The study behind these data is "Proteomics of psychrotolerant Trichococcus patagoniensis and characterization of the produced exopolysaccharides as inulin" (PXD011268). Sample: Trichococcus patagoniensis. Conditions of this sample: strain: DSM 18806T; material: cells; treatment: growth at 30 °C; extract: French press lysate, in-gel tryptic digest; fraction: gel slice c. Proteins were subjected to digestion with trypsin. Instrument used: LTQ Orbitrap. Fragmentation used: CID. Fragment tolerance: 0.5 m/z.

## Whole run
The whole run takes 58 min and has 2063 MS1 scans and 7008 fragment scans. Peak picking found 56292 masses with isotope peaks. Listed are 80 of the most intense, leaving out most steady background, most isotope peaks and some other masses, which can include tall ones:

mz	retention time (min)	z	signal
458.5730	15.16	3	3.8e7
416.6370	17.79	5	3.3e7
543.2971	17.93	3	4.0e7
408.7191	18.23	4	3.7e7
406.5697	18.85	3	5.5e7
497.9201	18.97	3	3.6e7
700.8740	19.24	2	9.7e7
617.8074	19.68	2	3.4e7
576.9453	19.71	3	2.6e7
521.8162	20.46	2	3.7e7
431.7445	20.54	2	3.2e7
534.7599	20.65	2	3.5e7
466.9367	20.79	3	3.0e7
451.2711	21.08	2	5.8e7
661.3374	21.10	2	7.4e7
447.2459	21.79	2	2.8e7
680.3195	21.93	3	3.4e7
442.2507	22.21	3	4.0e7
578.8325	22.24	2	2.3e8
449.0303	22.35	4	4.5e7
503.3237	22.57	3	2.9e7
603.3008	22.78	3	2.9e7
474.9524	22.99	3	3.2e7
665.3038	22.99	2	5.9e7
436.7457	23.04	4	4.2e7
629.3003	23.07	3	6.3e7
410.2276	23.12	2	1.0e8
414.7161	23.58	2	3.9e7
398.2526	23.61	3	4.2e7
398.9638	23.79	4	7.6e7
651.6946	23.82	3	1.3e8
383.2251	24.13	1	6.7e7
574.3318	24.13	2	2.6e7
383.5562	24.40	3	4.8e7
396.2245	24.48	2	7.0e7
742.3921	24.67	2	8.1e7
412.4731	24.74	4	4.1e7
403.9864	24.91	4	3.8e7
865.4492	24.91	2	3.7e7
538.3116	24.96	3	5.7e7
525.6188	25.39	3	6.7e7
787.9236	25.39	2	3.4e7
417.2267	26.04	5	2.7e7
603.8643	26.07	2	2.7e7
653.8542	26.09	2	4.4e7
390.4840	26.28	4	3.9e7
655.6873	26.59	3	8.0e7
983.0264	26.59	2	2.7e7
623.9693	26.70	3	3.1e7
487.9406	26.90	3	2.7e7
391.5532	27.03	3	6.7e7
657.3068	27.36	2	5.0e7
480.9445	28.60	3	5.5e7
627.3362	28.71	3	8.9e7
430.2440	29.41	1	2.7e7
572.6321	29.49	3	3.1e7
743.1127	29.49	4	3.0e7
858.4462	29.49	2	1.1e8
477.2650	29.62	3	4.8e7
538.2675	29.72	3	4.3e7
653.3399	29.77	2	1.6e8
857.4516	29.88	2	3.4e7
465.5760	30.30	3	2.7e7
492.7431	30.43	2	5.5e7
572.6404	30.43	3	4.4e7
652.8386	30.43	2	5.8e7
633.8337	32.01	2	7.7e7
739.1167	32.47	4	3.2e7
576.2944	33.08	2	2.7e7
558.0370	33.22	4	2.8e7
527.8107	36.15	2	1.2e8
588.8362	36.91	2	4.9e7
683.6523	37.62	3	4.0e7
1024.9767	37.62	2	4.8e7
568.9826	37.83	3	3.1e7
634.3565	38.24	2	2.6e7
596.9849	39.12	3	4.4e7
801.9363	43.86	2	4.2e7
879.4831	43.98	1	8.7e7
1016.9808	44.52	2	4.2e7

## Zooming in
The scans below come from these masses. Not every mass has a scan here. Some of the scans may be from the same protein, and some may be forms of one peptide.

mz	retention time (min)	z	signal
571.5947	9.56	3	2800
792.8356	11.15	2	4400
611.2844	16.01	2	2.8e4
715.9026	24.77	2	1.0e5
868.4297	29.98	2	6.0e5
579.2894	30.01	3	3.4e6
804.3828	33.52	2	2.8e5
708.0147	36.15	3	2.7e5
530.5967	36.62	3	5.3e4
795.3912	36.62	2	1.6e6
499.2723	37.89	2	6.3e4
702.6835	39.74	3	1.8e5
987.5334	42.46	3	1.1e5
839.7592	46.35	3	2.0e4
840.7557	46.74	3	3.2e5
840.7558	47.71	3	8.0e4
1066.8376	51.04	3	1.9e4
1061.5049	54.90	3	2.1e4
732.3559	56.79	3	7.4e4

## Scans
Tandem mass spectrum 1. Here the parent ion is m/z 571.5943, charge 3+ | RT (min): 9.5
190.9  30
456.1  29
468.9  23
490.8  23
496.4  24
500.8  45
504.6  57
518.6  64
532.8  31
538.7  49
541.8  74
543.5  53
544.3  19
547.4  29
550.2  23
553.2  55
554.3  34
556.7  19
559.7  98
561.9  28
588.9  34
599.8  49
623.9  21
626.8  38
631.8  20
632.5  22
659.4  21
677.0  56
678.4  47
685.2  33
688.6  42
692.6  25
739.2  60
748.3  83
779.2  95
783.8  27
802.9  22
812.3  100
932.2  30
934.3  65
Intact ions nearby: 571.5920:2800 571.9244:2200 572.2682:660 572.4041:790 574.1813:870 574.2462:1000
Assignments: 677.0 is y7; 934.3 is y9 +QE; 779.2 is b7; 518.6 is b9^2 +QE; 626.8 is b11^2 +DT; 748.3 is b14^2 +GGE; 812.3 is b15^2 +K; 783.8 is y15-H2O^2
Match: KTSSDIM(ox)QEDTGGEKA
Confidence: 0.90
Could also be: none close

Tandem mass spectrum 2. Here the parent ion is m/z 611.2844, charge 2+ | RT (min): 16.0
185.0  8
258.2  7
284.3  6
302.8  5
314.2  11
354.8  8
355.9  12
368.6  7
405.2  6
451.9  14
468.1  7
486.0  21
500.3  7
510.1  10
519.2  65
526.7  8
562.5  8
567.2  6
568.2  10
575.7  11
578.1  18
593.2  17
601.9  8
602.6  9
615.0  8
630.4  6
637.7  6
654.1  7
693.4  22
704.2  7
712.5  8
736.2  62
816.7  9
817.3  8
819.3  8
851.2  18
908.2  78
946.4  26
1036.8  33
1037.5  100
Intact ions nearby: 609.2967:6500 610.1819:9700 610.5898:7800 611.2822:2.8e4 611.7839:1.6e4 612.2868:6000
Assignments: 405.2 is y3 +EEK; 568.2 is y4 +Y; 736.2 is y6 +PA; 368.6 is y6^2; 851.2 is y7 +D; 908.2 is y8 +G; 1037.5 is y9 +E; 519.2 is y9^2; 575.7 is y10^2 +L; 185.0 is b2 +AL; 314.2 is b3 +E; 486.0 is b5 +GD; 654.1 is b7 +PA; 817.3 is b8 +Y; 946.4 is b9 +E; 258.2 is y2-H2O; 468.1 is b5-H2O
Match: ALEGDPAYEEK
Confidence: 0.99
Could also be: none close

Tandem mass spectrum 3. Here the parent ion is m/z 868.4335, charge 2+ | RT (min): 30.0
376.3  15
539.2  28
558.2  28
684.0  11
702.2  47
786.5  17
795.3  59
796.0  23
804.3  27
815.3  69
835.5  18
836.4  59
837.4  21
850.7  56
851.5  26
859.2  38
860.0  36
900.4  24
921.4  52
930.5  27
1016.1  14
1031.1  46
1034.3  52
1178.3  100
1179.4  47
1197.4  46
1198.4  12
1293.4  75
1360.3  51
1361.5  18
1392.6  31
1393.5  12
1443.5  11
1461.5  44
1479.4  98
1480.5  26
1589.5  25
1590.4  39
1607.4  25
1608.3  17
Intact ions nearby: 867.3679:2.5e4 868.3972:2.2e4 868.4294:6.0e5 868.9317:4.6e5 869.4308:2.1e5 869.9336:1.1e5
Assignments: 376.3 is y3 +TQK; 539.2 is y4 +Y; 702.2 is y5 +Y; 815.3 is y6 +I; 930.5 is y7 +D; 1031.1 is y8 +T; 1178.3 is y9 +F; 1293.4 is y10 +D; 1392.6 is y11 +V; 1479.4 is y12 +S; 1607.4 is y13 +Q; 804.3 is y13^2; 558.2 is b5; 921.4 is b8 +FTD; 1034.3 is b9 +I; 1197.4 is b10 +Y; 1360.3 is b11 +Y; 1461.5 is b12 +T; 1589.5 is b13 +Q; 684.0 is y5-H2O; 1016.1 is b9-H2O; 1443.5 is b12-H2O; 795.3 is b13^2 or y13-H2O^2; 859.2 is precursor-H2O^2; 1179.4 is y9 13C; 1198.4 is b10 13C; 1361.5 is b11 13C; 1393.5 is y11 13C; 1480.5 is y12 13C; 1608.3 is y13 13C
Match: KQSVDFTDIYYTQK
Confidence: 0.99
Could also be: none close

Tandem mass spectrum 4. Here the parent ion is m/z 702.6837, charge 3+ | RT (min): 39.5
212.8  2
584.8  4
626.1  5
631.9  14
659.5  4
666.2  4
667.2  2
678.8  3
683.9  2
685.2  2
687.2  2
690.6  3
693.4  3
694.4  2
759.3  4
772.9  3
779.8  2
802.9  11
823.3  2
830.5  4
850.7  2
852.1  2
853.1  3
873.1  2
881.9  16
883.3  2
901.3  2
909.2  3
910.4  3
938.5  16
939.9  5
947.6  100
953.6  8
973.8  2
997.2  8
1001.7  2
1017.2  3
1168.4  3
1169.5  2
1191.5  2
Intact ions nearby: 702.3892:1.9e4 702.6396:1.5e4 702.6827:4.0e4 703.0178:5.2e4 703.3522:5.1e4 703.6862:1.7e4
Assignments: 584.8 is y9^2; 759.3 is y12^2 +ADY; 802.9 is y13^2 +S; 881.9 is y15^2 +GT; 947.6 is y16^2 +M; 631.9 is y16^3; 997.2 is y17^2 +V; 938.5 is b9 or y16-H2O^2
Match: LVMGTSADYPPYEWHLVK
Confidence: 0.90
Could also be: none close

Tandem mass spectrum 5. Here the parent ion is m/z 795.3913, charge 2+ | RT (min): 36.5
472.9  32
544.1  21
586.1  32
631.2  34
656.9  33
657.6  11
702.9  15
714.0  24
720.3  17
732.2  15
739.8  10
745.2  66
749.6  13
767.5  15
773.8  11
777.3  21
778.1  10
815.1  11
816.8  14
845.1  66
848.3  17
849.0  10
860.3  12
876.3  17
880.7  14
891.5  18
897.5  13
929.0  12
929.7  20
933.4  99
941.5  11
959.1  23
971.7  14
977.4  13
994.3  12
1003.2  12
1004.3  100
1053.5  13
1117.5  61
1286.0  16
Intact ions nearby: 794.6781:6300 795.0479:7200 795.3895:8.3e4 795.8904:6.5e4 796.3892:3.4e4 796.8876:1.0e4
Assignments: 631.2 is y5; 745.2 is y6 +N; 876.3 is y7 +M; 933.4 is y8 +G; 1004.3 is y9 +A; 1117.5 is y10 +I; 472.9 is b4; 586.1 is b5 +I; 656.9 is b6 +A; 714.0 is b7 +G; 845.1 is b8 +M; 959.1 is b9 +N
Match: IDMIIAGMNPTEER
Confidence: 0.90
Could also be: none close

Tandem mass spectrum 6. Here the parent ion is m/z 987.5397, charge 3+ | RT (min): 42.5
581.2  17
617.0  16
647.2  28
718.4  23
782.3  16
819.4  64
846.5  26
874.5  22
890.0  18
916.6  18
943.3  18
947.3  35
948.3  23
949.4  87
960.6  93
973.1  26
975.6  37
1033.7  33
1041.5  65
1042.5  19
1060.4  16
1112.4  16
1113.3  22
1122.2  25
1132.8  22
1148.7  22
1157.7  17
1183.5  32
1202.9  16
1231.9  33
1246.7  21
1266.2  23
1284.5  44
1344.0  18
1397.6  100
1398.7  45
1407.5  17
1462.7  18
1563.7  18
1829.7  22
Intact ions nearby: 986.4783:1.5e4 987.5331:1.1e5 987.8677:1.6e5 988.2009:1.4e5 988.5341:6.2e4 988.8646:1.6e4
Assignments: 647.2 is y6; 718.4 is y7 +A; 819.4 is y8 +T; 947.3 is y9 +K; 1060.4 is y10 +L; 1246.7 is y12 +DA; 1462.7 is y14 +SE; 1563.7 is y15 +T; 782.3 is y15^2; 617.0 is y18^3 +ATI; 960.6 is y19^2 +A; 1132.8 is y22^2 +TED; 949.4 is y27^3; 1041.5 is b9; 1112.4 is b10 +A; 1183.5 is b11 +A; 1284.5 is b12 +T; 1397.6 is b13 +I; 1829.7 is b17; 1122.2 is b21^2; 1157.7 is b22^2 +A; 1344.0 is b26^2; 1407.5 is b27^2 +Q; 1148.7 is b22-H2O^2; 948.3 is y9 13C; 1042.5 is b9 13C; 1398.7 is b13 13C
Match: DVLVIRTEDAATITSEDALKTAALSTQK
Confidence: 0.99
Could also be: none close

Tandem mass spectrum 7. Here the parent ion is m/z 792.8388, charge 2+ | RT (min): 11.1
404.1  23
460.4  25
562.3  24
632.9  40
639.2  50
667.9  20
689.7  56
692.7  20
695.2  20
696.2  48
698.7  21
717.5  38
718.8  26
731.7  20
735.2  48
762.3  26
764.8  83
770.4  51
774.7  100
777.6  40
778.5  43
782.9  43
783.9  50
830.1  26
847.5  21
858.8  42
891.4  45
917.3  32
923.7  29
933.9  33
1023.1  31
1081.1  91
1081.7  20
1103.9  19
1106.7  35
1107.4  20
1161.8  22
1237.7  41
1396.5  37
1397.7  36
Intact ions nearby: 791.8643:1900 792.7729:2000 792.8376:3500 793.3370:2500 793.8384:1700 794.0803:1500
Assignments: 404.1 is y4; 562.3 is y6 +TG; 933.9 is y9 +QED; 1081.1 is y10 +M(ox); 1396.5 is y13 +SDI; 698.7 is y13^2; 1023.1 is b9; 632.9 is b6-H2O; 783.9 is precursor-H2O^2; 1397.7 is y13 13C
Match: TSSDIM(ox)QEDTGGEKA
Confidence: 0.90
Could also be: none close

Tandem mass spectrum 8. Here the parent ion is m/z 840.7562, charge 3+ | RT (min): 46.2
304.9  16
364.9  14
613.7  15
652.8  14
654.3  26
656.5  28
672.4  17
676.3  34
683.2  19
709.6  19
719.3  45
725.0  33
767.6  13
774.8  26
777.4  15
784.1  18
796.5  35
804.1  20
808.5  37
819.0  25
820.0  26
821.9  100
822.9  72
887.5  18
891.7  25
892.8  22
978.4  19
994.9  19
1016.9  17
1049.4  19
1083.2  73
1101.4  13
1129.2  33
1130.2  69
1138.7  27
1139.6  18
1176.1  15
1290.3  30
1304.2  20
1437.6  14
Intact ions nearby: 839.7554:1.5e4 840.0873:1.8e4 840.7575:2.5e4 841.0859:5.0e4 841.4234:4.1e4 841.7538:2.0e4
Assignments: 1083.2 is y10; 672.4 is y12^2 +NF; 1176.1 is b10; 1290.3 is b11 +N; 1437.6 is b12 +F; 719.3 is b12^2; 767.6 is b13^2 +P; 1138.7 is b20^2; 804.1 is b7-NH3
Match: ATIQEDYLLENFPDAEIQSVPK
Confidence: 0.60
Could also be: none close

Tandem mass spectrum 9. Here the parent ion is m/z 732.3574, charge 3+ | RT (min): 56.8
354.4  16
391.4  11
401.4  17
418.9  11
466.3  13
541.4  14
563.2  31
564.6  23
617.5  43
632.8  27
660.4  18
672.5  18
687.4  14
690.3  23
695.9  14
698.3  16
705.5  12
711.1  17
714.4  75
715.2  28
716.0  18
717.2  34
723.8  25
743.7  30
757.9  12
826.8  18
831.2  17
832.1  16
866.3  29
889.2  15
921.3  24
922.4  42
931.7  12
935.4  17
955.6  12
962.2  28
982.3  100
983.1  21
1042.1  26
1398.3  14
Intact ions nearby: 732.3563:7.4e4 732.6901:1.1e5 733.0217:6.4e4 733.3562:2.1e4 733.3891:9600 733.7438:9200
Assignments: 617.5 is y11^2; 831.2 is b7; 982.3 is b17^2
Match: (pyro)-QTDKPFMMPIEDVFSITGR
Confidence: 0.90
Could also be: none close

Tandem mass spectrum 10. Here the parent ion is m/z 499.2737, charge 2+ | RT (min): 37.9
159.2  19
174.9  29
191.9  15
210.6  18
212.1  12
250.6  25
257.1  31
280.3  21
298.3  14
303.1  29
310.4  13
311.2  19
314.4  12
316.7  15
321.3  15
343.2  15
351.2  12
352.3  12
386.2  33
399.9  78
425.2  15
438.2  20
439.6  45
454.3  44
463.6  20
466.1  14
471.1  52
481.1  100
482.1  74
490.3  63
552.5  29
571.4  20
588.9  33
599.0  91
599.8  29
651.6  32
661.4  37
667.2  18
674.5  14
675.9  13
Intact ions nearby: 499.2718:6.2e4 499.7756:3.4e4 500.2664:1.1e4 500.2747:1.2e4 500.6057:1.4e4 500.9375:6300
Assignments: none made
Match: no peptide assigned

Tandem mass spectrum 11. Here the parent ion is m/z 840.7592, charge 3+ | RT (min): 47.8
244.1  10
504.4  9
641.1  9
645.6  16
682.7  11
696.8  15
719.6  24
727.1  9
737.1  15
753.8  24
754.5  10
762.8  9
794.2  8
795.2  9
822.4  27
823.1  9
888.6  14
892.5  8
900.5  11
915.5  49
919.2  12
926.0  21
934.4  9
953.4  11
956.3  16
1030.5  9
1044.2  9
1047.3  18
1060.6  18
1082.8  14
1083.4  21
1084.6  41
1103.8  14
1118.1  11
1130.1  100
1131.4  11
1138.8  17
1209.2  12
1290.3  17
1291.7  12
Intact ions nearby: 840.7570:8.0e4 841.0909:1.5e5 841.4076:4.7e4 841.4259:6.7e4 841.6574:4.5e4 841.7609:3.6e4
Assignments: 244.1 is y2 +PK; 1083.4 is y10; 737.1 is y13^2 +ENF; 794.2 is y14^2 +L; 1118.1 is y19^2; 934.4 is b8; 1047.3 is b9 +L; 1290.3 is b11 +EN; 645.6 is b11^2; 719.6 is b12^2 +F; 1138.8 is b20^2; 641.1 is b6-NH3; 1130.1 is b20-H2O^2
Match: ATIQEDYLLENFPDAEIQSVPK
Confidence: 0.90
Could also be: none close

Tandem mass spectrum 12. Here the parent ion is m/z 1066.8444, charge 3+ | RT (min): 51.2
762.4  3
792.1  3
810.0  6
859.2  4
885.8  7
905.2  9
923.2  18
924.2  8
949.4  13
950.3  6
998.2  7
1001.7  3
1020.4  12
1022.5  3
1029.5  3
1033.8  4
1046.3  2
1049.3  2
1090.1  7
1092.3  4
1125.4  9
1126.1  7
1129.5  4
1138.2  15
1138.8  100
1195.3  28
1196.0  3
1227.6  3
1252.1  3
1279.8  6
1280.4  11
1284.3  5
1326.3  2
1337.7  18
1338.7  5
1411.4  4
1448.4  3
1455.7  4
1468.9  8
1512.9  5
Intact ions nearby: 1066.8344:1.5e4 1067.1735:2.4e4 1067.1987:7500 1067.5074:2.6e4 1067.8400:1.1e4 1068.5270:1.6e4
Assignments: 1090.1 is y20^2; 1138.8 is y21^2 +P; 1195.3 is y22^2 +I; 1280.4 is y24^2 +GL; 1337.7 is y25^2 +D; 810.0 is b7; 923.2 is b8 +I; 1020.4 is b9 +P; 1227.6 is b23^2; 1284.3 is b24^2 +N; 859.2 is y7-NH3; 792.1 is b7-H2O; 905.2 is b8-H2O; 924.2 is b8 13C
Match: DM(ox)DFDGLIPALSTGKIDM(diox)IIAGMNPTEER
Confidence: 0.20
Could also be: DM(ox)DFDGLIPALSTGKIDMIIAGM(diox)NPTEER (0.15)
Same sequence; the site is what is uncertain.

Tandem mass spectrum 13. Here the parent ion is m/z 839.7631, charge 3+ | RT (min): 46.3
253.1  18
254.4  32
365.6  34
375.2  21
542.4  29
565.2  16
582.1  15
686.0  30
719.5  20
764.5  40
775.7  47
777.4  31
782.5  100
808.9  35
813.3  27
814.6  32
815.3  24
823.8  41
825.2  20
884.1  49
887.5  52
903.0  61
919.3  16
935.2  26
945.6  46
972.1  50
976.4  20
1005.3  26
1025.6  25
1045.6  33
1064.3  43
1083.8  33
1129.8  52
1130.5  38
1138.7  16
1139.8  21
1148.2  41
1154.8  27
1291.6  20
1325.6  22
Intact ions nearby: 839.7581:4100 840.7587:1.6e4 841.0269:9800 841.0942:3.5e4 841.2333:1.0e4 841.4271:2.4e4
Assignments: none made
Match: unidentified

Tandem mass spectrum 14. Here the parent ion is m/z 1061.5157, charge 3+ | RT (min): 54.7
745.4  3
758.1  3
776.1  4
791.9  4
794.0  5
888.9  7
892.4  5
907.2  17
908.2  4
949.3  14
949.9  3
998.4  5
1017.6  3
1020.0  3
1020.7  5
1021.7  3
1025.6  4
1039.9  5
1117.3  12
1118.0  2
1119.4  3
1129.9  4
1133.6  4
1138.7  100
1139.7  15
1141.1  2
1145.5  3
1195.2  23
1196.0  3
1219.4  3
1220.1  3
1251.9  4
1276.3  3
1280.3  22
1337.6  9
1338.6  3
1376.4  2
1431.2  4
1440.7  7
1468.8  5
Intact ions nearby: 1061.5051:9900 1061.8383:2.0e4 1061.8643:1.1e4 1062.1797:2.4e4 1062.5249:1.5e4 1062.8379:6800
Assignments: 745.4 is y6; 892.4 is y7 +M(ox); 949.3 is y8 +G; 1133.6 is y10 +IA; 1138.7 is y21^2; 1195.2 is y22^2 +I; 1251.9 is y23^2 +L; 1280.3 is y24^2 +G; 1337.6 is y25^2 +D; 1468.8 is y27^2 +DF; 907.2 is b8; 1025.6 is b19^2; 1117.3 is b21^2 +IA; 908.2 is b8 13C
Match: DMDFDGLIPALSTGKIDM(ox)IIAGM(ox)NPTEER
Confidence: 0.99
Could also be: none close

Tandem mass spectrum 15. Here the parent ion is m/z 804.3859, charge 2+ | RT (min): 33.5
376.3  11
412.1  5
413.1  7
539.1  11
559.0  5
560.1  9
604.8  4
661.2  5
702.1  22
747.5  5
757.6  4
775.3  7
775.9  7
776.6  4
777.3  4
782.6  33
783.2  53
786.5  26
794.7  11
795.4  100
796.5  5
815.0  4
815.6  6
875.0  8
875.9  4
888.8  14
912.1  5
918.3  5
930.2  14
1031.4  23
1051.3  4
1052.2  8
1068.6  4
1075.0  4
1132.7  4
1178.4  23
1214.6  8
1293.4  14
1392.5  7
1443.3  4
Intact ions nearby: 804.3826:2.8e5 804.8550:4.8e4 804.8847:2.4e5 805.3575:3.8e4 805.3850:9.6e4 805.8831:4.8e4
Against scan 3, the neutral mass is about 128.10 Da lighter. Shared peaks include scan 3's y3, y4, y5, y7, y8, y9, y10 and y11.
Assignments: 376.3 is y3 +TQK; 539.1 is y4 +Y; 702.1 is y5 +Y; 930.2 is y7 +DI; 1031.4 is y8 +T; 1178.4 is y9 +F; 1293.4 is y10 +D; 1392.5 is y11 +V; 412.1 is b4-H2O; 413.1 is b4-NH3; 559.0 is b5-H2O; 560.1 is b5-NH3; 661.2 is b6-NH3; 775.3 is b7-H2O; 1051.3 is b9-H2O; 1052.2 is b9-NH3; 1443.3 is b12-H2O; 795.4 is precursor-H2O^2
Match: QSVDFTDIYYTQK
Confidence: 0.99
Could also be: none close

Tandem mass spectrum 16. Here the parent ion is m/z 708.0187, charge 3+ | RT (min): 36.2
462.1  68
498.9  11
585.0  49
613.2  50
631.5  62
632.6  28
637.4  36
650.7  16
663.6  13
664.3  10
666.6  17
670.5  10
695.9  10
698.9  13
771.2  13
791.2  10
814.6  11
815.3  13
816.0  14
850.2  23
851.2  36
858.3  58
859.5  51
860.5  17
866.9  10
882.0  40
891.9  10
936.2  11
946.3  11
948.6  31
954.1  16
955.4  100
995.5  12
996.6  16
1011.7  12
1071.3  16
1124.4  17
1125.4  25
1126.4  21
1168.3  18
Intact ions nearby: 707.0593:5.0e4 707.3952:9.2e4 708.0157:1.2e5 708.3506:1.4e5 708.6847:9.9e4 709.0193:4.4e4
Relative to scan 4, this peptide measures about 16.00 Da heavier. Shared peaks include scan 4's y9^2. Moved by the same mass, divided by the ion's charge: that scan's y16^2 to 955.4, y16^3 to 637.4.
Assignments: 1071.3 is y8; 1168.3 is y9 +P; 585.0 is y9^2; 666.6 is y10^2 +Y; 955.4 is y16^2; 637.4 is y16^3; 670.5 is y17^3 +V; 791.2 is b8; 954.1 is b9 +Y; 936.2 is b9-H2O; 882.0 is y15^2 or b15^2
Match: LVM(ox)GTSADYPPYEWHLVK
Confidence: 0.90
Could also be: none close

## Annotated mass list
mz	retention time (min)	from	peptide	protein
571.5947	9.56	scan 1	KTSSDIM(ox)QEDTGGEKA	RpiR family transcriptional regulator (A0A2T5IJ20)
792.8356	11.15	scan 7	TSSDIM(ox)QEDTGGEKA	RpiR family transcriptional regulator (A0A2T5IJ20)
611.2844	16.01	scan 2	ALEGDPAYEEK	tuf
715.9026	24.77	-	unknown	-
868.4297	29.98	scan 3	KQSVDFTDIYYTQK	Amino acid ABC transporter substrate-binding protein (PAAT family) (A0A2T5IHJ0)
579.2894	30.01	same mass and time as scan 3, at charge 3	KQSVDFTDIYYTQK	Amino acid ABC transporter substrate-binding protein (PAAT family) (A0A2T5IHJ0)
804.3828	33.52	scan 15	QSVDFTDIYYTQK	Amino acid ABC transporter substrate-binding protein (PAAT family) (A0A2T5IHJ0)
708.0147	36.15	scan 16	LVM(ox)GTSADYPPYEWHLVK	Amino acid ABC transporter substrate-binding protein (PAAT family) (A0A2T5IHJ0)
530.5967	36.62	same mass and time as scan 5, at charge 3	IDMIIAGMNPTEER	Amino acid ABC transporter substrate-binding protein (PAAT family) (A0A2T5IHJ0)
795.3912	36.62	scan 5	IDMIIAGMNPTEER	Amino acid ABC transporter substrate-binding protein (PAAT family) (A0A2T5IHJ0)
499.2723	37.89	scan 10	unknown	-
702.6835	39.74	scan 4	LVMGTSADYPPYEWHLVK	Amino acid ABC transporter substrate-binding protein (PAAT family) (A0A2T5IHJ0)
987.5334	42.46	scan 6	DVLVIRTEDAATITSEDALKTAALSTQK	Amino acid ABC transporter substrate-binding protein (PAAT family) (A0A2T5IHJ0)
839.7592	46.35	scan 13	unknown	-
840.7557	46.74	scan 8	ATIQEDYLLENFPDAEIQSVPK (uncertain)	Amino acid ABC transporter substrate-binding protein (PAAT family) (A0A2T5IHJ0), if the peptide is right
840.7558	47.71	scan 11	ATIQEDYLLENFPDAEIQSVPK	Amino acid ABC transporter substrate-binding protein (PAAT family) (A0A2T5IHJ0)
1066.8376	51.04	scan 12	DM(ox)DFDGLIPALSTGKIDM(diox)IIAGMNPTEER (only a guess)	Amino acid ABC transporter substrate-binding protein (PAAT family) (A0A2T5IHJ0), if the peptide is right
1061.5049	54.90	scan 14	DMDFDGLIPALSTGKIDM(ox)IIAGM(ox)NPTEER	Amino acid ABC transporter substrate-binding protein (PAAT family) (A0A2T5IHJ0)
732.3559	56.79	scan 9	(pyro)-QTDKPFMMPIEDVFSITGR	tuf

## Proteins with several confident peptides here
- Scans 1 and 7: 2 peptides of RpiR family transcriptional regulator (C8U37_11278, A0A2T5IJ20). These scans cover residues 282-297 of its 297 residues.
- Scans 2 and 9: 2 peptides of Elongation factor Tu (tuf, A0A2T5IP87). These scans cover residues 178-188 and 206-224 of its 395 residues.
- Scans 3, 4, 5, 6, 11, 14, 15 and 16: 7 peptides of Amino acid ABC transporter substrate-binding protein (PAAT family) (C8U37_11459, A0A2T5IHJ0). These scans cover residues 52-69 and 98-190 of its 282 residues. Scans 8 and 12 may belong here too.